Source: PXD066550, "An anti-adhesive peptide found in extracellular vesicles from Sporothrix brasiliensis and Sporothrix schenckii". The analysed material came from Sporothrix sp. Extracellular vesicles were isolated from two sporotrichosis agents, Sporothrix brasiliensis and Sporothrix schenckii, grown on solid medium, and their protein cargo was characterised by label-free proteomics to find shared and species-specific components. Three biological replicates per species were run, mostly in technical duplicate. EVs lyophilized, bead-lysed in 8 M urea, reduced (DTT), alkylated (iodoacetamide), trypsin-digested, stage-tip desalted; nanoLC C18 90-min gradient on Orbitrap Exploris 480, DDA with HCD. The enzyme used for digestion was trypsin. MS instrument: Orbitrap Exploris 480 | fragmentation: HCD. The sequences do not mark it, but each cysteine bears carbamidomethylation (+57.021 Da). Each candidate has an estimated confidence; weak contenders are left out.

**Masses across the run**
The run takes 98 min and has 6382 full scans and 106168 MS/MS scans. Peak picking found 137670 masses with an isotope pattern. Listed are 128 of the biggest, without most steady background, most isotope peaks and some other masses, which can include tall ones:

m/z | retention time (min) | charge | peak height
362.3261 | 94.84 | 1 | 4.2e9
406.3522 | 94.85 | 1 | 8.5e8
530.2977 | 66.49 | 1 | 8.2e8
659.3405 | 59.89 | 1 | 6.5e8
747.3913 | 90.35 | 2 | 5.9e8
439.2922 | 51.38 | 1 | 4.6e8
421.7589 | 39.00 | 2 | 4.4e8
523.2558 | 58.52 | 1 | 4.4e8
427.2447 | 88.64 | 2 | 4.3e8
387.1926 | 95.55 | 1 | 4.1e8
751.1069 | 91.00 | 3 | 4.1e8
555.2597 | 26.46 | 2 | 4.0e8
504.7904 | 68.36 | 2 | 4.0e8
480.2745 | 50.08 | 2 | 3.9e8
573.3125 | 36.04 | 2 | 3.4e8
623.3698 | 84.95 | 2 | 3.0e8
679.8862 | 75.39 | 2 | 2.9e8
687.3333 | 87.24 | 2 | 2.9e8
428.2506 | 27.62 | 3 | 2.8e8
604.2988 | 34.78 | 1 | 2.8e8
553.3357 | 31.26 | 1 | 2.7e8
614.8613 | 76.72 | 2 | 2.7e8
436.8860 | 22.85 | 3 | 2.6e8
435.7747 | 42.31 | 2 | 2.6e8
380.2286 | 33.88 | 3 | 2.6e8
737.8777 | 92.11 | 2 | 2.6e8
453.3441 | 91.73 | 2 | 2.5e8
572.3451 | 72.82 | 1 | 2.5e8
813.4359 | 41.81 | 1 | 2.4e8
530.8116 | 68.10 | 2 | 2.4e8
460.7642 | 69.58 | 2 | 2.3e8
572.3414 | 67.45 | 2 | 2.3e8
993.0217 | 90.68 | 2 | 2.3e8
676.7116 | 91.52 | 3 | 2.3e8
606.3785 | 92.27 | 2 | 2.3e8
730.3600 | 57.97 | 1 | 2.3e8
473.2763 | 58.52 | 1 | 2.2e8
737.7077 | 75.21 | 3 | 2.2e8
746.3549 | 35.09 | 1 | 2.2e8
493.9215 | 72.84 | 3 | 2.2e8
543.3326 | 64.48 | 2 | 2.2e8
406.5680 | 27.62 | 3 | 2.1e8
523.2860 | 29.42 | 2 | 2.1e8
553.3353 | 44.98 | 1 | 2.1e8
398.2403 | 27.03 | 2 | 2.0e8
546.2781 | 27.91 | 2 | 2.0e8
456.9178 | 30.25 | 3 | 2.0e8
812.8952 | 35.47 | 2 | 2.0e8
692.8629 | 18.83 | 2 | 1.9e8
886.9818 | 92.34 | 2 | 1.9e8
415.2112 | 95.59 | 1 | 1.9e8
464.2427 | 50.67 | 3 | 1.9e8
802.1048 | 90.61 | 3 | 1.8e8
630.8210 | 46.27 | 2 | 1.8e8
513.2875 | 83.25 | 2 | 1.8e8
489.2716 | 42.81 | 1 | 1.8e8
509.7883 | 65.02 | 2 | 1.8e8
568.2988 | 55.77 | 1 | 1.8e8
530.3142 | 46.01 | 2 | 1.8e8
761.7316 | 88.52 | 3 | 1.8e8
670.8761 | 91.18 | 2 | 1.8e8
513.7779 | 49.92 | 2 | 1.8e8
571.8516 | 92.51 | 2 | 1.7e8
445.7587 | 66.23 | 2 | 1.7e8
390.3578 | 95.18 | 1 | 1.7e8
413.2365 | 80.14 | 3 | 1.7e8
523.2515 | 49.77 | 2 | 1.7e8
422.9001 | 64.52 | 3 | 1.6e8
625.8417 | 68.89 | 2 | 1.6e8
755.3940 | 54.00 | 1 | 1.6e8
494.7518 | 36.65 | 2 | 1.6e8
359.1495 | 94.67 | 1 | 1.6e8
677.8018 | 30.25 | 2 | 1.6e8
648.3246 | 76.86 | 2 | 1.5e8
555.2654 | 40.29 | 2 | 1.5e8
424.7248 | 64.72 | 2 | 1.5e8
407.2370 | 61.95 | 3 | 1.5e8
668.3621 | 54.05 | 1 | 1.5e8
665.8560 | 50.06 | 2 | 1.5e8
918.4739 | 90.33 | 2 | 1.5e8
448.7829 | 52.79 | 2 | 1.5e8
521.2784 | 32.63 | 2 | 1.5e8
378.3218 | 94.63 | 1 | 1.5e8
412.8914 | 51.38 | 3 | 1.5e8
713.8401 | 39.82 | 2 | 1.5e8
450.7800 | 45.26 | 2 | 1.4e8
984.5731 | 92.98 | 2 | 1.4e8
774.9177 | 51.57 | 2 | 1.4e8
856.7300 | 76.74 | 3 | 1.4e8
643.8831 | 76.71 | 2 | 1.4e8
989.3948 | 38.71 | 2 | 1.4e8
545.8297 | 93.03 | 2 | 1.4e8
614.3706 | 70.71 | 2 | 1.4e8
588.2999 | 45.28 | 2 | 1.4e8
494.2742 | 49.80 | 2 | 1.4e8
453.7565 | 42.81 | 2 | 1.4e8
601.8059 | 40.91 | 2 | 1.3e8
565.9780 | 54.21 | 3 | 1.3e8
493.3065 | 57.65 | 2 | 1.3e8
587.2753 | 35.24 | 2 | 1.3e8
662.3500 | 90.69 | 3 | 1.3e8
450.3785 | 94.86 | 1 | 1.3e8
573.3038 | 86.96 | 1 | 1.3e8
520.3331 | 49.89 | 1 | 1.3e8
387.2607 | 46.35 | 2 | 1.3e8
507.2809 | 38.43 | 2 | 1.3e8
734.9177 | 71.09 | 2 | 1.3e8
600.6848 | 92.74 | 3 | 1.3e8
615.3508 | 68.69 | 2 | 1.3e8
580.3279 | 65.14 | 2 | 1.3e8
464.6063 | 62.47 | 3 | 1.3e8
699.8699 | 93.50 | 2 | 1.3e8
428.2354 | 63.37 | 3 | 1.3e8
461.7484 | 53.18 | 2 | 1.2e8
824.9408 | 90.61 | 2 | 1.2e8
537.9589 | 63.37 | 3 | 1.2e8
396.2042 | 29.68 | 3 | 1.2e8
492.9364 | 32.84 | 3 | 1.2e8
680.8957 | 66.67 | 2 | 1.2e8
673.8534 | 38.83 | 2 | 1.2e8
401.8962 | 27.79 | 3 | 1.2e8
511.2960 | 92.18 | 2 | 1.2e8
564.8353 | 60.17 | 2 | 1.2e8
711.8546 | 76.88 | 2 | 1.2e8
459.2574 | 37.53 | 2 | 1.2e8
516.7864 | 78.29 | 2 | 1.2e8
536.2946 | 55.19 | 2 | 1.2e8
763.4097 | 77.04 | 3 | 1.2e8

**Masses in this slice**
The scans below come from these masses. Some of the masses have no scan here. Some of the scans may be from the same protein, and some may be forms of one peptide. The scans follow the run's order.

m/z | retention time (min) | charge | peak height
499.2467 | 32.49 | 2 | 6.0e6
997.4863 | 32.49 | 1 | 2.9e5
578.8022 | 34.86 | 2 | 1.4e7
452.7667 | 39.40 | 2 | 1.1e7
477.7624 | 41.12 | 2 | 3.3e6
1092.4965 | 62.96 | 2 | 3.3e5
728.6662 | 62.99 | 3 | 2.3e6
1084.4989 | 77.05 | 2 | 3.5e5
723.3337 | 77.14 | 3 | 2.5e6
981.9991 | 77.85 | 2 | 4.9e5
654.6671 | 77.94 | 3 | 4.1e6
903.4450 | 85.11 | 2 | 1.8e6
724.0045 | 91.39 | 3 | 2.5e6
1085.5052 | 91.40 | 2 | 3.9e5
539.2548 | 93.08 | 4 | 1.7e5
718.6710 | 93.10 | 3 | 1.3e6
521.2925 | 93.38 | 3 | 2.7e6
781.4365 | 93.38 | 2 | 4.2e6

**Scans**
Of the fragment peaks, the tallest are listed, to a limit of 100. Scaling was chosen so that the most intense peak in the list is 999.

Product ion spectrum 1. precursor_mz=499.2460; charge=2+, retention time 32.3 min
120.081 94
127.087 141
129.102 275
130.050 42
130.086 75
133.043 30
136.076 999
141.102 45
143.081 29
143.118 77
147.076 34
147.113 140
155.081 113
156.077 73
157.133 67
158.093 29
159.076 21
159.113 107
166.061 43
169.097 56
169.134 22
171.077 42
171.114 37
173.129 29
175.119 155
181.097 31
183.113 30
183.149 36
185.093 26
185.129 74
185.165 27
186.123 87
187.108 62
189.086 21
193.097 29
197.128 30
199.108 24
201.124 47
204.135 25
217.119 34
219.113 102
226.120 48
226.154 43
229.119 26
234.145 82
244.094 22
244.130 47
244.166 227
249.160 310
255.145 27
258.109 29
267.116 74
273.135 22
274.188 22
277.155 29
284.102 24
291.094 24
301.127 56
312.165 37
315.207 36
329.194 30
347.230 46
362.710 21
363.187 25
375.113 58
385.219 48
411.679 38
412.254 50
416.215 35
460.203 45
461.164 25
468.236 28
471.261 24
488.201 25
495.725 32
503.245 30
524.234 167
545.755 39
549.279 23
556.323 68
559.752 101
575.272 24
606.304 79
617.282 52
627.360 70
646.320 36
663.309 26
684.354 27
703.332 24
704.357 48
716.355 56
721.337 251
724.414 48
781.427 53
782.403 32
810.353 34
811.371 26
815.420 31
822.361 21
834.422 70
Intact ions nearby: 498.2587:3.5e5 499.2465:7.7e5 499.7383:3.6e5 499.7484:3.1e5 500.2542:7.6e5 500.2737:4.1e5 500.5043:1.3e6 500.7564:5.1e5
Leading candidate: YLDGSDLSK
Certainty: near certain
Protein: NAD-specific glutamate dehydrogenase (GDH2, A0ABP0B150, Sporothrix eucalyptigena)
Matched peaks: 129.10 (y1-H2O); 130.09 (y1-NH3); 136.08 (Y immonium); 147.11 (y1); 217.12 (y2-NH3); 234.15 (y2); 249.16 (a2); 277.16 (b2); 347.23 (y3); 375.11 (internal DGSD); 606.30 (y6); 703.33 (y7-H2O); 721.34 (y7); 834.42 (y8)

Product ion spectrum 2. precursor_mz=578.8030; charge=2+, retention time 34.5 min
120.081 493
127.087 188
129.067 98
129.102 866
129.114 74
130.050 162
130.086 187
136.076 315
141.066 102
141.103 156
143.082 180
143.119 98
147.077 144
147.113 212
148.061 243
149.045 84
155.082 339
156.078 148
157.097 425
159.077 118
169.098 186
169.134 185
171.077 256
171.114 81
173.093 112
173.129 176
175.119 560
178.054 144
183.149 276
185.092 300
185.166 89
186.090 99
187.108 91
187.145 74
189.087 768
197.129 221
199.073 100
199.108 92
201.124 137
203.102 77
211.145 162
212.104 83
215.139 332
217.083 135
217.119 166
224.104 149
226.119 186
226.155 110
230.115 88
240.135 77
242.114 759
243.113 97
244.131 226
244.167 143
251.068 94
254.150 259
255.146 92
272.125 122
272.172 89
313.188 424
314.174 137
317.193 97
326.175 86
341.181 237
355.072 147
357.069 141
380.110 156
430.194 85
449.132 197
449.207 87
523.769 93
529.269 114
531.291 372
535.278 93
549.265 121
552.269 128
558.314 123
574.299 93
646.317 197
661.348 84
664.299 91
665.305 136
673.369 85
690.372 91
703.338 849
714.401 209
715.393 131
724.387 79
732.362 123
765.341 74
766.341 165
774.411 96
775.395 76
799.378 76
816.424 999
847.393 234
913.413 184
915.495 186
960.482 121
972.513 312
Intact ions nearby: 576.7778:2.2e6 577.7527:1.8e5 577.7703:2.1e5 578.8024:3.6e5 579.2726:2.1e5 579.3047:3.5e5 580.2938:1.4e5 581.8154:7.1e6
Leading candidate: SPGVLGDASTPR
Certainty: near certain
Protein: NAD-specific glutamate dehydrogenase (GDH2, A0ABP0B150, Sporothrix eucalyptigena)
Matched peaks: 129.11 (R immonium); 157.10 (a2); 175.12 (y1); 185.09 (b2); 224.10 (b3-H2O); 242.11 (b3); 254.15 (internal PGV); 255.15 (y2-NH3); 272.17 (y2); 313.19 (a4); 341.18 (b4); 531.29 (y5); 646.32 (y6); 703.34 (y7); 816.42 (y8); 915.50 (y9); 972.51 (y10)

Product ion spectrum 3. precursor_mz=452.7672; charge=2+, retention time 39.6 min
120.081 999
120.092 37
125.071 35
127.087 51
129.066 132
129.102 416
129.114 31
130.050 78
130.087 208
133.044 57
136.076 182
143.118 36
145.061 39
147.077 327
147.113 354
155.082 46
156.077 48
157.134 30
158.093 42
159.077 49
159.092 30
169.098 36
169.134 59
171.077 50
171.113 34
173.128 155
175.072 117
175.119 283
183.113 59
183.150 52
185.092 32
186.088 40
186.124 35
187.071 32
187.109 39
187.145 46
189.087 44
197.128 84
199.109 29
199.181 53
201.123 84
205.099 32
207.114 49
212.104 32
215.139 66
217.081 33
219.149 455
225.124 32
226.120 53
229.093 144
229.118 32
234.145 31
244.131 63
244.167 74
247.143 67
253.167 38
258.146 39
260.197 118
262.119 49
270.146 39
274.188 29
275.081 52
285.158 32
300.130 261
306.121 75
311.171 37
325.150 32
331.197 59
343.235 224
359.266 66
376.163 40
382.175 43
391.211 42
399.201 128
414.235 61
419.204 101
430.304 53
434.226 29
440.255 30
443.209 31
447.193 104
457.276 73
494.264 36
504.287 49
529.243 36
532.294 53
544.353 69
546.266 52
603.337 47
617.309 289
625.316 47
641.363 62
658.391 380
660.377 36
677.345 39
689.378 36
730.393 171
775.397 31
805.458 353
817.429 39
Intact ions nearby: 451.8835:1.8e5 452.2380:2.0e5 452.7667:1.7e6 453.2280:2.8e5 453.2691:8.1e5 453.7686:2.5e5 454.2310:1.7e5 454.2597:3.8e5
Leading candidate: VFNNAVLK
Certainty: near certain
Protein: NAD-specific glutamate dehydrogenase (GDH2, A0ABP0B150, Sporothrix eucalyptigena)
Matched peaks: 120.08 (F immonium); 129.10 (y1-H2O); 130.09 (y1-NH3); 147.11 (y1); 219.15 (a2); 247.14 (b2); 260.20 (y2); 285.16 (internal NAV); 300.13 (internal NNA); 359.27 (y3); 376.16 (internal FNN); 399.20 (internal NNAV); 430.30 (y4); 529.24 (b5-NH3); 544.35 (y5); 546.27 (b5); 641.36 (y6-NH3); 658.39 (y6); 805.46 (y7)

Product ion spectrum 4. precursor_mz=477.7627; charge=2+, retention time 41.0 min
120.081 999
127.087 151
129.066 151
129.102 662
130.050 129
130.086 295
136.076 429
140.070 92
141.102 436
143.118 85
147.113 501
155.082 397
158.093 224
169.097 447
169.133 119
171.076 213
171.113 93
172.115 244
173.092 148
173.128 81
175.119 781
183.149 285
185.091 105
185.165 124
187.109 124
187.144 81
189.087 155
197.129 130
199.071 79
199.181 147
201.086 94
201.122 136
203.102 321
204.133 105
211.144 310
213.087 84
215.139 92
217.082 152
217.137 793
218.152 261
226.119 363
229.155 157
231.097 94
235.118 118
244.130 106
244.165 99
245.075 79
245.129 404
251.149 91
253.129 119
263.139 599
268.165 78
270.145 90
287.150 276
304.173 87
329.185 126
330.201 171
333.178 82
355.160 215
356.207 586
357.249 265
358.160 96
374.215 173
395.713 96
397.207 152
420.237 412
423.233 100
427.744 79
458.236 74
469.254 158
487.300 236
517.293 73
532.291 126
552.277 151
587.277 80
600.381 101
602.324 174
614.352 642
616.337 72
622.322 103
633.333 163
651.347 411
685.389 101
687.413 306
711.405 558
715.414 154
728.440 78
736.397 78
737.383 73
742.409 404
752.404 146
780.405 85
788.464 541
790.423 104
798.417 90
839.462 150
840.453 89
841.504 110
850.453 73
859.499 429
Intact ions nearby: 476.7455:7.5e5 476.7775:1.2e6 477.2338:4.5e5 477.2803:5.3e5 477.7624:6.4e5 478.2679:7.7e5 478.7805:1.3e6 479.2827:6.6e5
Leading candidate: FRVETFR
Certainty: very likely
Protein: NAD-specific glutamate dehydrogenase (GDH2, A0ABP0B150, Sporothrix eucalyptigena)
Matched peaks: 120.08 (F immonium); 158.09 (y1-NH3); 175.12 (y1); 287.15 (b2-NH3); 304.17 (b2); 395.71 (y6-NH3²⁺); 423.23 (y3); 469.25 (prec-NH3²⁺); 532.29 (b4); 552.28 (y4); 633.33 (b5); 651.35 (y5); 752.40 (a6); 780.41 (b6); 790.42 (y6-NH3)

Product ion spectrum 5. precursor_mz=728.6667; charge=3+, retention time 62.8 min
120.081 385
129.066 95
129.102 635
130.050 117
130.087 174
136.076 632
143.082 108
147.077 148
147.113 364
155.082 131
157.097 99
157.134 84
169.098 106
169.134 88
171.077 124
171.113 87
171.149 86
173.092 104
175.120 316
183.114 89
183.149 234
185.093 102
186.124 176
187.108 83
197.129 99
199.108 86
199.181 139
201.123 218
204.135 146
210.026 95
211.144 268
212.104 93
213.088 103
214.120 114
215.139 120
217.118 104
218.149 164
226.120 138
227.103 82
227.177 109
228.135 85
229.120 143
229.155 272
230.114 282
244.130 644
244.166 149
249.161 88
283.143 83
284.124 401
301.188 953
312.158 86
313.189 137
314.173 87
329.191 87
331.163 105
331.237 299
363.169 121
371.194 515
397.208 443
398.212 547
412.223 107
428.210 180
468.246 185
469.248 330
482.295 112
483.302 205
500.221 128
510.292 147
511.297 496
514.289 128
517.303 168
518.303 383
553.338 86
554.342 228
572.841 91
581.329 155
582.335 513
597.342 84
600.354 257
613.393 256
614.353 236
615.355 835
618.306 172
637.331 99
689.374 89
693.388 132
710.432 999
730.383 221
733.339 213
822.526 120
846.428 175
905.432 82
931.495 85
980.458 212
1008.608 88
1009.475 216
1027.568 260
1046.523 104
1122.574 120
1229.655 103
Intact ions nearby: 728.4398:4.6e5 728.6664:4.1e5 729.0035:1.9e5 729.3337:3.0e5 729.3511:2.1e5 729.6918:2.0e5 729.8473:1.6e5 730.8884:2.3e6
Leading candidate: LDM[+15.9949]EAYDHAIYIDTSEPGK
Certainty: near certain
Protein: NAD-specific glutamate dehydrogenase (GDH2, A0ABP0B150, Sporothrix eucalyptigena)
Matched peaks: 129.10 (y1-H2O); 130.09 (y1-NH3); 136.08 (Y immonium); 147.11 (y1); 186.12 (y2-H2O); 187.11 (y2-NH3); 201.12 (a2); 204.14 (y2); 229.12 (b2); 301.19 (y3); 312.16 (b3-CH4SO); 412.22 (y4-H2O); 618.31 (y6); 733.34 (y7); 846.43 (y8); 1009.48 (y9); 1122.57 (y10)

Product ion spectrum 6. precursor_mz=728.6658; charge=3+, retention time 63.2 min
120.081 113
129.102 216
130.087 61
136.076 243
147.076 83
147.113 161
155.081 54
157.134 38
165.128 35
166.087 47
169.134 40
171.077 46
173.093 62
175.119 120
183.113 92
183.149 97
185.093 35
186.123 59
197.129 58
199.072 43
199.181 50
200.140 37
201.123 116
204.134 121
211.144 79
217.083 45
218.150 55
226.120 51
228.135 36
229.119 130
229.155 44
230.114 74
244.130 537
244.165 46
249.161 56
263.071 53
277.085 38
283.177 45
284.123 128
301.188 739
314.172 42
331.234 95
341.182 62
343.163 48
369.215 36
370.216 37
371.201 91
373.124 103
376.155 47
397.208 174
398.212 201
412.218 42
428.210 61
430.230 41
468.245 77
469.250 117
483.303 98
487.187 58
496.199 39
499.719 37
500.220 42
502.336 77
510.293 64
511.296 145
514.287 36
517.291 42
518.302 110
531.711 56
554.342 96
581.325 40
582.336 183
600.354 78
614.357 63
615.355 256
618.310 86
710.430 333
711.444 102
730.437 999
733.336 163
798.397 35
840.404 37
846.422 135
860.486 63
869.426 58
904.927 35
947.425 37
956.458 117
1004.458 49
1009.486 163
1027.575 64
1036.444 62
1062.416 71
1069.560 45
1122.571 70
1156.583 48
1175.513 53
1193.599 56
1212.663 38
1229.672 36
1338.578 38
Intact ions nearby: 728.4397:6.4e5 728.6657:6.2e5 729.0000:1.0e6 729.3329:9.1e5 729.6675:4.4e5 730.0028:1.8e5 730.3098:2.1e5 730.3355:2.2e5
The same precursor as scan 5 and at about the same time. The peaks in common include scan 5's y1, y2, y3, y6, y7, y8, y9 and y10.
Leading candidate: LDM[+15.9949]EAYDHAIYIDTSEPGK
Certainty: near certain
Protein: NAD-specific glutamate dehydrogenase (GDH2, A0ABP0B150, Sporothrix eucalyptigena)
Matched peaks: 129.10 (y1-H2O); 130.09 (y1-NH3); 136.08 (Y immonium); 147.11 (y1); 186.12 (y2-H2O); 201.12 (a2); 204.13 (y2); 229.12 (b2); 283.18 (y3-H2O); 284.12 (internal EPG); 301.19 (y3); 376.16 (b3); 412.22 (y4-H2O); 430.23 (y4); 487.19 (b4-H2O); 496.20 (b8²⁺); 531.71 (b9²⁺); 618.31 (y6); 733.34 (y7); 840.40 (y15²⁺); 846.42 (y8); 904.93 (y16²⁺); 1009.49 (y9); 1062.42 (b9); 1122.57 (y10); 1175.51 (b10); 1193.60 (y11); 1338.58 (b11)

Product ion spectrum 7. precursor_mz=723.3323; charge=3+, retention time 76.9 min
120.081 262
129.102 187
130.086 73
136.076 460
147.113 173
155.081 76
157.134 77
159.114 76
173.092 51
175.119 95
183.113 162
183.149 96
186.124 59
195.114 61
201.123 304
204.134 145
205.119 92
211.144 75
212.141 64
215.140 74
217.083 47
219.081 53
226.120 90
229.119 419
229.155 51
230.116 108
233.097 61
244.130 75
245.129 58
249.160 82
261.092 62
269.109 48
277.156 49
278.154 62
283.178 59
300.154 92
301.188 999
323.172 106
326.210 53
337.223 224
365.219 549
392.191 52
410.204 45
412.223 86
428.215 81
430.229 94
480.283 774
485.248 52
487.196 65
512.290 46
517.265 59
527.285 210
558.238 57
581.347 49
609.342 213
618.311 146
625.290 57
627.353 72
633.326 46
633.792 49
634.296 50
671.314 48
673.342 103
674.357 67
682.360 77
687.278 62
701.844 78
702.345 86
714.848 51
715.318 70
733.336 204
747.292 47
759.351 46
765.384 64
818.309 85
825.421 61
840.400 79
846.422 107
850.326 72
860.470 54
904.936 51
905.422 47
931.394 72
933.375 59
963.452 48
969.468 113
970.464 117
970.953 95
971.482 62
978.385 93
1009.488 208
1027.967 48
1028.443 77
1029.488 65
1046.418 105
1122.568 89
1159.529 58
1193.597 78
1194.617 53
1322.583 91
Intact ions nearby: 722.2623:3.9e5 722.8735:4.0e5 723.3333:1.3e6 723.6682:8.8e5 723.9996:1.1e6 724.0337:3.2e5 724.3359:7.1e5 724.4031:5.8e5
Relative to scan 6, the neutral mass is about 16.00 Da lighter. Shared peaks include scan 6's y4, y6, y7, y8, y9, y10, y11 and y15²⁺. Shifted by that mass: scan 6's b9 to 1046.42, b11 to 1322.58.
Leading candidate: LDMEAYDHAIYIDTSEPGK
Certainty: very likely
Runners-up: LDM[+15.9949]EAFDHAIYIDTSEPGK [long shot]
Protein: NAD-specific glutamate dehydrogenase (GDH2, A0ABP0B150, Sporothrix eucalyptigena)
Matched peaks (top candidate): 129.10 (y1-H2O); 130.09 (y1-NH3); 136.08 (Y immonium); 147.11 (y1); 186.12 (y2-H2O); 201.12 (a2); 204.13 (y2); 229.12 (b2); 283.18 (y3-H2O); 301.19 (y3); 412.22 (y4-H2O); 430.23 (y4); 485.25 (internal HAIY); 487.20 (internal AYDH); 517.27 (y5); 618.31 (y6); 714.85 (y13-NH3²⁺); 715.32 (y7-H2O); 733.34 (y7); 840.40 (y15²⁺); 846.42 (y8); 1009.49 (y9); 1027.97 (y18²⁺); 1046.42 (b9); 1122.57 (y10); 1193.60 (y11); 1322.58 (b11)

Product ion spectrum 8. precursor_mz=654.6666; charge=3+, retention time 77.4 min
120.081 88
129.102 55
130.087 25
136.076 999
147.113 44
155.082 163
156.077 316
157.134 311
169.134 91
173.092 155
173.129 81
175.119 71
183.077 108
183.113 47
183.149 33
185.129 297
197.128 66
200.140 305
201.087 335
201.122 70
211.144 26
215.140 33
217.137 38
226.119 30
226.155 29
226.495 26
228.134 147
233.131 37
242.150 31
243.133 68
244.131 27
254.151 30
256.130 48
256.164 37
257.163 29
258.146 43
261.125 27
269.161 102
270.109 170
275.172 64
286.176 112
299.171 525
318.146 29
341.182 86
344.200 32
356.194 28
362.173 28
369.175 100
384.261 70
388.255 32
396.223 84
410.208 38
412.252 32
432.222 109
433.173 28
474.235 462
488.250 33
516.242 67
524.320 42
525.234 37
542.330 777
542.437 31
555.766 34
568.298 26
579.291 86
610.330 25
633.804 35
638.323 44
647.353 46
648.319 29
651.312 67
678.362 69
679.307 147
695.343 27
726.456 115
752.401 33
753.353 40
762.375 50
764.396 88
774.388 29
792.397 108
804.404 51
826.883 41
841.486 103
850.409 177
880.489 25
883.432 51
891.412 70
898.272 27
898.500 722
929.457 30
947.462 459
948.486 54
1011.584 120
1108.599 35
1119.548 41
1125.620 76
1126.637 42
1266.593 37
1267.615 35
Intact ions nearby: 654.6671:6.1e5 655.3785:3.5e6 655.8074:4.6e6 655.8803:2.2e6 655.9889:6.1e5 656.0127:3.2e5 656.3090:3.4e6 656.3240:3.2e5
Leading candidate: TGPVIEVFDIEDSQEKR
Certainty: very likely
Protein: NAD-specific glutamate dehydrogenase (GDH2, A0ABP0B150, Sporothrix eucalyptigena)
Matched peaks: 120.08 (F immonium); 175.12 (y1); 228.13 (a3); 256.13 (b3); 633.80 (y10²⁺); 647.35 (y5); 762.38 (y6); 804.40 (y13²⁺); 891.41 (y7); 1119.55 (y9); 1266.59 (y10)

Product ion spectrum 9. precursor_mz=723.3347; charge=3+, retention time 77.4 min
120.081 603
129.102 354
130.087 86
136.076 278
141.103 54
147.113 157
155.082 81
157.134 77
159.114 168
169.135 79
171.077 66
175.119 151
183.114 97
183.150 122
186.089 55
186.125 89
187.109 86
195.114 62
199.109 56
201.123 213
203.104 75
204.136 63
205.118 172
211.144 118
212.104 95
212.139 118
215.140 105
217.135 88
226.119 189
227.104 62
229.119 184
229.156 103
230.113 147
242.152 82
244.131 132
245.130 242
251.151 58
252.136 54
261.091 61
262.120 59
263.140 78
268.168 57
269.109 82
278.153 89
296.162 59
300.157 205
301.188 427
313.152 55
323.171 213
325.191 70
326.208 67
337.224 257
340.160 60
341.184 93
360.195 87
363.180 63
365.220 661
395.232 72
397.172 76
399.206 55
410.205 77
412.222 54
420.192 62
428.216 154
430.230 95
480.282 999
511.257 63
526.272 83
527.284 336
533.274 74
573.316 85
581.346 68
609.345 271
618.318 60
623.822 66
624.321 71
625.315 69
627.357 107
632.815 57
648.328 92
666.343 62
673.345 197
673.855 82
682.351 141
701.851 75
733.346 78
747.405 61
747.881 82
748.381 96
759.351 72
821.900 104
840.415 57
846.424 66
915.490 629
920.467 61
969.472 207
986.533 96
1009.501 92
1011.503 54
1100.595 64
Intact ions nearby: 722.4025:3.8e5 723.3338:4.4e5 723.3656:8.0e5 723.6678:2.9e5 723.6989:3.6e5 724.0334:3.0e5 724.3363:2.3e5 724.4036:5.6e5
Leading candidate: LDM[+15.9949]EAFDHAIYIDTSEPGK
Certainty: toss-up
Runners-up: LDMEAYDHAIYIDTSEPGK [toss-up]
Matched peaks (top candidate): 120.08 (F immonium); 129.10 (y1-H2O); 130.09 (y1-NH3); 136.08 (Y immonium); 147.11 (y1); 186.13 (y2-H2O); 187.11 (y2-NH3); 201.12 (a2); 204.14 (y2); 229.12 (b2); 301.19 (y3); 412.22 (y4-H2O); 430.23 (y4); 618.32 (y6); 733.35 (y7); 846.42 (y8); 1009.50 (y9)

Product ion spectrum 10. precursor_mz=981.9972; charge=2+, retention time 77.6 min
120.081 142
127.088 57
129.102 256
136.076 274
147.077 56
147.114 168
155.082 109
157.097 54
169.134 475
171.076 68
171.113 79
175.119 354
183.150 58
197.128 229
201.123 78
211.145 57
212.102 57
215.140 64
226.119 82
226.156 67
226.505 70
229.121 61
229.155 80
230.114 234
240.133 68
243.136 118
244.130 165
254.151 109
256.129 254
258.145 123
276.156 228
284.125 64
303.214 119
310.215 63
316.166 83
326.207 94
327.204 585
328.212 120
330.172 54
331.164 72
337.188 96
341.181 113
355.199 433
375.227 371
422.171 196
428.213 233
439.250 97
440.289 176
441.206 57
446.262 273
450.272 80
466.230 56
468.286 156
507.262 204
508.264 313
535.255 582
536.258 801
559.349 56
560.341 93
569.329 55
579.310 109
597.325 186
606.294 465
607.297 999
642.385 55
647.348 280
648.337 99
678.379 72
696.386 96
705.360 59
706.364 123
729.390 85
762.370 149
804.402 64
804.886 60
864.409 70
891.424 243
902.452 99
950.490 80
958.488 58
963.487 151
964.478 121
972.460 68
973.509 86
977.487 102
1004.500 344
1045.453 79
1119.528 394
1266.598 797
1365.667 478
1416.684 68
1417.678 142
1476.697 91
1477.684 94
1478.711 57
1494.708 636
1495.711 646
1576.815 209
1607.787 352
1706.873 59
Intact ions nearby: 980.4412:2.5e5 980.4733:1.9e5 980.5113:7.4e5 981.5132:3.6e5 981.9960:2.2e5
Leading candidate: TGPVIEVFDIEDSQEKR at M+1
Certainty: near certain
Protein: NAD-specific glutamate dehydrogenase (GDH2, A0ABP0B150, Sporothrix eucalyptigena)
Matched peaks: 120.08 (F immonium); 175.12 (y1); 254.15 (internal GPV); 256.13 (b3); 303.21 (y2); 310.22 (internal PVI); 327.20 (a4); 337.19 (b4-H2O); 355.20 (b4); 440.29 (a5); 450.27 (b5-H2O); 468.29 (b5); 569.33 (a6); 579.31 (b6-H2O); 597.33 (b6); 647.35 (y5); 678.38 (b7-H2O); 696.39 (b7); 762.37 (y6); 804.40 (y13²⁺); 891.42 (y7); 902.45 (y15²⁺); 958.49 (b9); 1004.50 (y8); 1119.53 (y9); 1266.60 (y10); 1365.67 (y11); 1476.70 (y12-H2O); 1477.68 (y12-NH3); 1494.71 (y12); 1495.71 (y12 iso1); 1607.79 (y13); 1706.87 (y14)

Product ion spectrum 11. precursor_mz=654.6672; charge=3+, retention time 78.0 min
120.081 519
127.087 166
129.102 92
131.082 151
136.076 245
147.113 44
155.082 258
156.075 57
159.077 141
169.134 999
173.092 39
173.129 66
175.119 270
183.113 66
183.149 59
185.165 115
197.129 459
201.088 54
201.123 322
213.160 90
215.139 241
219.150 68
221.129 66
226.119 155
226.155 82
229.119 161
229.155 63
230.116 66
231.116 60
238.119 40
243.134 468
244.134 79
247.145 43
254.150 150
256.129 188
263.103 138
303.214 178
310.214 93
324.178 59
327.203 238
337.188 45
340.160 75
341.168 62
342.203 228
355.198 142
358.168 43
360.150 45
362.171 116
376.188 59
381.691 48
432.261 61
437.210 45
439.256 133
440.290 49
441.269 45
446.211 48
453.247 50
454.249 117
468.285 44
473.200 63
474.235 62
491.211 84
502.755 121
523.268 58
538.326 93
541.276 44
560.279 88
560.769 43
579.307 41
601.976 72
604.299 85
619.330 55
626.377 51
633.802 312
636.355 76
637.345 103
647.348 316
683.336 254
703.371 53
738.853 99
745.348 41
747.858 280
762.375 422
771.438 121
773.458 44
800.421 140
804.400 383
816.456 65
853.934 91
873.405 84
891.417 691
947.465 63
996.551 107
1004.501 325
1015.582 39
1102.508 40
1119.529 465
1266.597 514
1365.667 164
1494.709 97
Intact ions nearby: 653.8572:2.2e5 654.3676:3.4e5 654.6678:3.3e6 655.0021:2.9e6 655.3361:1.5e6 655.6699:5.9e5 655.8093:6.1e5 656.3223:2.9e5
Same precursor as scan 8. Shared peaks include scan 8's y1, y5, y6, y7, y9, y10, y10²⁺ and y13²⁺.
Leading candidate: TGPVIEVFDIEDSQEKR
Certainty: near certain
Protein: NAD-specific glutamate dehydrogenase (GDH2, A0ABP0B150, Sporothrix eucalyptigena)
Matched peaks: 120.08 (F immonium); 127.09 (internal GP-CO); 131.08 (a2); 155.08 (internal GP); 159.08 (b2); 169.13 (internal PV-CO); 175.12 (y1); 185.17 (internal VI-CO); 197.13 (internal PV); 201.12 (internal EV-CO); 213.16 (internal VI); 215.14 (internal IE-CO); 219.15 (internal VF-CO); 229.12 (internal EV); 238.12 (b3-H2O); 243.13 (internal IE); 247.15 (internal VF); 254.15 (internal GPV); 256.13 (b3); 263.10 (internal FD); 303.21 (y2); 310.21 (internal PVI); 324.18 (y5²⁺); 327.20 (a4); 337.19 (b4-H2O); 342.20 (internal VIE); 355.20 (b4); 362.17 (internal VFD); 376.19 (internal EVF); 381.69 (y6²⁺); 432.26 (y3); 437.21 (y7-H2O²⁺); 439.26 (internal PVIE); 440.29 (a5); 441.27 (internal VIEV); 446.21 (y7²⁺); 468.29 (b5); 491.21 (internal EVFD); 502.76 (y8²⁺); 538.33 (internal PVIEV); 601.98 (y15³⁺); 633.80 (y10²⁺); 647.35 (y5); 683.34 (y11²⁺); 738.85 (y12-H2O²⁺); 745.35 (y6-NH3); 747.86 (y12²⁺); 762.38 (y6); 804.40 (y13²⁺); 853.93 (y14²⁺); 873.41 (y7-H2O); 891.42 (y7); 1004.50 (y8); 1102.51 (y9-NH3); 1119.53 (y9); 1266.60 (y10); 1365.67 (y11); 1494.71 (y12)

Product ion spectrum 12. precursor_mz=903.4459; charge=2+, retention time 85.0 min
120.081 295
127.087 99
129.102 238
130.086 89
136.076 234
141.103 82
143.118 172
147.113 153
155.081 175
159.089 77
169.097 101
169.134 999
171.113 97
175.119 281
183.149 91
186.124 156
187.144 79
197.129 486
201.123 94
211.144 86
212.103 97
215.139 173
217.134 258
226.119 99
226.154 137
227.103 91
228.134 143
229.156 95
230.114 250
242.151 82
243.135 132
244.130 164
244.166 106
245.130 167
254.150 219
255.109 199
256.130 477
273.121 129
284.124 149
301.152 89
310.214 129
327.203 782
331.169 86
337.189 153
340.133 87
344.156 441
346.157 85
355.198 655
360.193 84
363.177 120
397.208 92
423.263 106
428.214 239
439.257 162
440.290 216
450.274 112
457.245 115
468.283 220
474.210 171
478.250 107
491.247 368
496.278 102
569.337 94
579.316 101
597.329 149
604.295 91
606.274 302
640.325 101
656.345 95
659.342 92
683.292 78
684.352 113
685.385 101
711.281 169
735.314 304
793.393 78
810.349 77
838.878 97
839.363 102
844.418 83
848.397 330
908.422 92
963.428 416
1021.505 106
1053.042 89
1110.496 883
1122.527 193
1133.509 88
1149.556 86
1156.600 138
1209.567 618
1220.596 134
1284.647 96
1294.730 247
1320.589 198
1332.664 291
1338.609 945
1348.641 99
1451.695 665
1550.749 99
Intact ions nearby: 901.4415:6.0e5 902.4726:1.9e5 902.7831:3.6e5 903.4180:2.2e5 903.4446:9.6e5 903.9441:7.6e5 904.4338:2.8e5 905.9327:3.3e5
Relative to scan 8, the neutral mass is about 156.10 Da lighter. Recurring here: scan 8's b3. Moved by the same mass: that scan's y5 to 491.25 (y4 here), y6 to 606.27 (y5 here), y7 to 735.31 (y6 here), y9 to 963.43 (y8 here), y10 to 1110.50 (y9 here).
Leading candidate: TGPVIEVFDIEDSQEK
Certainty: near certain
Protein: NAD-specific glutamate dehydrogenase (GDH2, A0ABP0B150, Sporothrix eucalyptigena)
Matched peaks: 120.08 (F immonium); 129.10 (y1-H2O); 130.09 (y1-NH3); 147.11 (y1); 228.13 (a3); 254.15 (internal GPV); 256.13 (b3); 310.21 (internal PVI); 327.20 (a4); 337.19 (b4-H2O); 355.20 (b4); 439.26 (internal PVIE); 440.29 (a5); 450.27 (b5-H2O); 468.28 (b5); 491.25 (y4); 579.32 (b6-H2O); 597.33 (b6); 606.27 (y5); 735.31 (y6); 848.40 (y7); 963.43 (y8); 1110.50 (y9); 1209.57 (y10); 1320.59 (y11-H2O); 1338.61 (y11); 1451.70 (y12); 1550.75 (y13)

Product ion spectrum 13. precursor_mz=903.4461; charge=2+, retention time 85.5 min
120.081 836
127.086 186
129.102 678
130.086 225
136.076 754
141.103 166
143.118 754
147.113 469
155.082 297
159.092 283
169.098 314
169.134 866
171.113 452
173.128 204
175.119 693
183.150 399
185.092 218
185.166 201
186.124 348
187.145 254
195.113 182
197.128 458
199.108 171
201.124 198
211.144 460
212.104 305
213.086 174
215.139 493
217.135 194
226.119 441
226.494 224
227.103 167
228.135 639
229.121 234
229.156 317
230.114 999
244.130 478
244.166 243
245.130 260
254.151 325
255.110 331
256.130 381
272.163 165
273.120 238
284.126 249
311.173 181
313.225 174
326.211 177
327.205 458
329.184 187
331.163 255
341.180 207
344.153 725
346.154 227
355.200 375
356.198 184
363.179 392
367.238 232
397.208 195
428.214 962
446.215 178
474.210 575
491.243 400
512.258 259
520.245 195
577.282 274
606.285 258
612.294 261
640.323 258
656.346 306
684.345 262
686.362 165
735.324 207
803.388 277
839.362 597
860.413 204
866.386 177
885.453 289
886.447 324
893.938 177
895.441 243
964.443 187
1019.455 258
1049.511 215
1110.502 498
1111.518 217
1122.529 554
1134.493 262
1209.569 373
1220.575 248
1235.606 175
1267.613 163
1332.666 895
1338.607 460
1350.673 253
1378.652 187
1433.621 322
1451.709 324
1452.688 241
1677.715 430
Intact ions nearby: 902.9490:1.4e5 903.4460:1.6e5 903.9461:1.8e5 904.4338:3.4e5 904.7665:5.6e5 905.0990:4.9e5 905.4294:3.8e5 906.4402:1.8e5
Same precursor as scan 12. The peaks in common include scan 12's y1, y4, y5, y6, y9, y10, y11 and y12.
Leading candidate: TGPVIEVFDIEDSQEK
Certainty: near certain
Protein: NAD-specific glutamate dehydrogenase (GDH2, A0ABP0B150, Sporothrix eucalyptigena)
Matched peaks: 120.08 (F immonium); 129.10 (y1-H2O); 130.09 (y1-NH3); 147.11 (y1); 228.14 (a3); 256.13 (b3); 327.21 (a4); 355.20 (b4); 474.21 (y4-NH3); 491.24 (y4); 606.29 (y5); 735.32 (y6); 1110.50 (y9); 1209.57 (y10); 1338.61 (y11); 1451.71 (y12)

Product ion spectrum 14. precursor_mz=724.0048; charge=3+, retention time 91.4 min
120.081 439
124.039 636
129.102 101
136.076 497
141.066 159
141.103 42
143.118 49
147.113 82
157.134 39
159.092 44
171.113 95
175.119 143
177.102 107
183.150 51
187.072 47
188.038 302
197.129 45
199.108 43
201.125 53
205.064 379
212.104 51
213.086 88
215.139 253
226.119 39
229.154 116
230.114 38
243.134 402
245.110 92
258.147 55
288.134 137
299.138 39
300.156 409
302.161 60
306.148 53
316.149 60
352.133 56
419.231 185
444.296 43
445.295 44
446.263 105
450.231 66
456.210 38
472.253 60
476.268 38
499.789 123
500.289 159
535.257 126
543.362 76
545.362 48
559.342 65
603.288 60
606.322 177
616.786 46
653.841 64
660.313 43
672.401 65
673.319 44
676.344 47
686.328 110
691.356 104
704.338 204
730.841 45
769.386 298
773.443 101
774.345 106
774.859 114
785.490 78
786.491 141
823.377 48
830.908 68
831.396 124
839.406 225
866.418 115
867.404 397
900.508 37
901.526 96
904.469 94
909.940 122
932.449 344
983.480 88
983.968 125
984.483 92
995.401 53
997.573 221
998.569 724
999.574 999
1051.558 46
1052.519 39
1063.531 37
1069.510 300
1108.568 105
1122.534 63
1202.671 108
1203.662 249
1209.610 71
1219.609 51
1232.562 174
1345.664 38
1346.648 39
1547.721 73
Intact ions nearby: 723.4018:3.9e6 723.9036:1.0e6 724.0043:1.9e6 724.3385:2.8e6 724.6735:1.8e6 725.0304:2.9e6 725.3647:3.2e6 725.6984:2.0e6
Leading candidate: GM[+15.9949]FSALSDLYHYYGVTSSR
Certainty: near certain
Protein: NAD-specific glutamate dehydrogenase (GDH2, A0ABP0B150, Sporothrix eucalyptigena)
Matched peaks: 120.08 (F immonium); 136.08 (Y immonium); 141.07 (b2-CH4SO); 175.12 (y1); 205.06 (b2); 258.15 (internal GVT); 288.13 (b3-CH4SO); 306.15 (internal FSA); 316.15 (internal LSD); 352.13 (b3); 419.23 (internal FSAL); 450.23 (y4); 535.26 (y9²⁺); 606.32 (y6); 616.79 (y10²⁺); 673.32 (y11²⁺); 730.84 (y12²⁺); 769.39 (y7); 774.35 (y13²⁺); 830.91 (y14²⁺); 866.42 (y15²⁺); 909.94 (y16²⁺); 932.45 (y8); 983.48 (y17²⁺); 1069.51 (y9); 1232.56 (y10); 1345.66 (y11); 1547.72 (y13)

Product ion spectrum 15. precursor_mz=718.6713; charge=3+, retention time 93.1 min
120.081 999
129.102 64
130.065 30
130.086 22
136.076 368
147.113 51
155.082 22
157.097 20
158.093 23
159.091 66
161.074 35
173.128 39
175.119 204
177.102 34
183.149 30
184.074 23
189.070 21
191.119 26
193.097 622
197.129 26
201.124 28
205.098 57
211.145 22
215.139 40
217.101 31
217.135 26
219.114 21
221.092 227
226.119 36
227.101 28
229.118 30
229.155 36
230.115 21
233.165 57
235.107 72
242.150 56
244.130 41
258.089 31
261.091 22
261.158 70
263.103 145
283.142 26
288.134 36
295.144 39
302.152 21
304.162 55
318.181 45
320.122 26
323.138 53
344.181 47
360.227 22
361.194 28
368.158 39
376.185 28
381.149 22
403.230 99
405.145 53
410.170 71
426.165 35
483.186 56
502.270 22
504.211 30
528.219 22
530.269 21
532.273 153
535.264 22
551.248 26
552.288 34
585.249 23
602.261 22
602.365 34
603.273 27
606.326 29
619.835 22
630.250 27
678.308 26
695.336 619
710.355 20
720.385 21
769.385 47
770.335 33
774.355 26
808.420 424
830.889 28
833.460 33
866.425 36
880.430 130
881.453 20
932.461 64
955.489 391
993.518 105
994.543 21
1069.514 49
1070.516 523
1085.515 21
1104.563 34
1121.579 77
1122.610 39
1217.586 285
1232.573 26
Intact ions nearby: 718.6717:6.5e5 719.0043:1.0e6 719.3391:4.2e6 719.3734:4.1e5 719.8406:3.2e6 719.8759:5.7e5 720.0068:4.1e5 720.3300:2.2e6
Against scan 14, this peptide measures about 16.00 Da lighter. Shared peaks include that scan's y7, y8, y9, y9²⁺, y10, y13²⁺, y14²⁺ and y15²⁺. Moved by the same mass: that scan's b2 to 189.07.
Leading candidate: GMFSALSDLYHYYGVTSSR
Certainty: near certain
Protein: NAD-specific glutamate dehydrogenase (GDH2, A0ABP0B150, Sporothrix eucalyptigena)
Matched peaks: 120.08 (F immonium); 136.08 (Y immonium); 158.09 (y1-NH3); 161.07 (a2); 175.12 (y1); 189.07 (b2); 217.10 (y4-NH3²⁺); 376.19 (y7-H2O²⁺); 532.27 (y5-NH3); 535.26 (y9²⁺); 606.33 (y6); 769.39 (y7); 774.36 (y13²⁺); 830.89 (y14²⁺); 866.43 (y15²⁺); 932.46 (y8); 1069.51 (y9); 1085.52 (b10); 1232.57 (y10)

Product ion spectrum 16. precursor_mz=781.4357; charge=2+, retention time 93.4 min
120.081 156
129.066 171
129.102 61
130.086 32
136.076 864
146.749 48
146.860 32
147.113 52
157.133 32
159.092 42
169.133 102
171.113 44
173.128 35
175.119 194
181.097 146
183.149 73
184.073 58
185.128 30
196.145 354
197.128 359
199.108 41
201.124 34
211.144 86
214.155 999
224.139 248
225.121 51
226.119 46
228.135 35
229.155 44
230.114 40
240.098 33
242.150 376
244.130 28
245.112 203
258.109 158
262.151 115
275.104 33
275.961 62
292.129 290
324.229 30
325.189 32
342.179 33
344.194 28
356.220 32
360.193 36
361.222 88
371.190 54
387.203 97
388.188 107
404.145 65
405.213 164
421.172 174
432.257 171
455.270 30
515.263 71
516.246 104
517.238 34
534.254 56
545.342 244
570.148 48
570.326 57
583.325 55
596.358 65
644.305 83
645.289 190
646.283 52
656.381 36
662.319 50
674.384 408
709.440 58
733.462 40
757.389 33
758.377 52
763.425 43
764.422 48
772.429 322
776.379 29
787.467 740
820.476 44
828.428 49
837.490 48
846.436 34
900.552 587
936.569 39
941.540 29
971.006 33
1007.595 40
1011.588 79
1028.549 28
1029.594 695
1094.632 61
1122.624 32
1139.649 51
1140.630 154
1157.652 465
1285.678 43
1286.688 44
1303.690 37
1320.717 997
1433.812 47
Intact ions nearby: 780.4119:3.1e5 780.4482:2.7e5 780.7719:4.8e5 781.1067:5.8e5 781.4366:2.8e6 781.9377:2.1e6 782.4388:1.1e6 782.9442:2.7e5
Leading candidate: QIYQEIIELAVSR
Certainty: near certain
Protein: NAD-specific glutamate dehydrogenase (GDH2, A0ABP0B150, Sporothrix eucalyptigena)
Matched peaks: 136.08 (Y immonium); 157.13 (internal LA-CO); 171.11 (internal AV); 175.12 (y1); 185.13 (internal LA); 214.16 (a2); 224.14 (b2-H2O); 225.12 (b2-NH3); 230.11 (internal QE-CO); 240.10 (internal QE-H2O); 242.15 (b2); 258.11 (internal QE); 262.15 (y2); 292.13 (internal YQ); 344.19 (y3-NH3); 356.22 (internal EII); 361.22 (y3); 371.19 (internal QEI); 387.20 (b3-H2O); 388.19 (b3-NH3); 405.21 (b3); 421.17 (internal YQE); 432.26 (y4); 515.26 (b4-H2O); 516.25 (b4-NH3); 534.25 (internal IYQE); 545.34 (y5); 570.33 (y10-H2O²⁺); 644.31 (b5-H2O); 645.29 (b5-NH3); 662.32 (b5); 674.38 (y6); 757.39 (b6-H2O); 758.38 (b6-NH3); 772.43 (prec-H2O²⁺); 787.47 (y7); 900.55 (y8); 1011.59 (y9-H2O); 1029.59 (y9); 1139.65 (y10-H2O); 1140.63 (y10-NH3); 1157.65 (y10); 1303.69 (y11-NH3); 1320.72 (y11); 1433.81 (y12)

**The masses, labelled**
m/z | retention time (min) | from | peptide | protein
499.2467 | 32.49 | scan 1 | YLDGSDLSK | GDH2
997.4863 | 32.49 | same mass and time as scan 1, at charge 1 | YLDGSDLSK | GDH2
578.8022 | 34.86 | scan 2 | SPGVLGDASTPR | GDH2
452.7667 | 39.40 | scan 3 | VFNNAVLK | GDH2
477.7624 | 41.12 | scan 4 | FRVETFR | GDH2
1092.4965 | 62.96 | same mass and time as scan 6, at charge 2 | LDM[+15.9949]EAYDHAIYIDTSEPGK | GDH2
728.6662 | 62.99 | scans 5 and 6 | LDM[+15.9949]EAYDHAIYIDTSEPGK | GDH2
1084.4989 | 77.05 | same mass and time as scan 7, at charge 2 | LDMEAYDHAIYIDTSEPGK | GDH2
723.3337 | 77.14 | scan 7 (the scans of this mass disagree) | LDMEAYDHAIYIDTSEPGK | GDH2
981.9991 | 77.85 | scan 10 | TGPVIEVFDIEDSQEKR at M+1 | GDH2
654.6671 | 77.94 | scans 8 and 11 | TGPVIEVFDIEDSQEKR | GDH2
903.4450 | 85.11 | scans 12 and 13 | TGPVIEVFDIEDSQEK | GDH2
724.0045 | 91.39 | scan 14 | GM[+15.9949]FSALSDLYHYYGVTSSR | GDH2
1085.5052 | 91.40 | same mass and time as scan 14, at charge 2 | GM[+15.9949]FSALSDLYHYYGVTSSR | GDH2
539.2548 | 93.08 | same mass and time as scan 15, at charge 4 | GMFSALSDLYHYYGVTSSR | GDH2
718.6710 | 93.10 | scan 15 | GMFSALSDLYHYYGVTSSR | GDH2
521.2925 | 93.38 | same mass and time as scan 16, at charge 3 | QIYQEIIELAVSR | GDH2
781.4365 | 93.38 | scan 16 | QIYQEIIELAVSR | GDH2

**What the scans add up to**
- Scans 1, 2, 3, 4, 5, 6, 7, 8, 10, 11, 12, 13, 14, 15 and 16: 9 peptides of NAD-specific glutamate dehydrogenase (GDH2, A0ABP0B150, Sporothrix eucalyptigena). These scans cover residues 101-119, 135-143, 145-163, 206-235, 247-265 and 457-464 of its 1006 residues.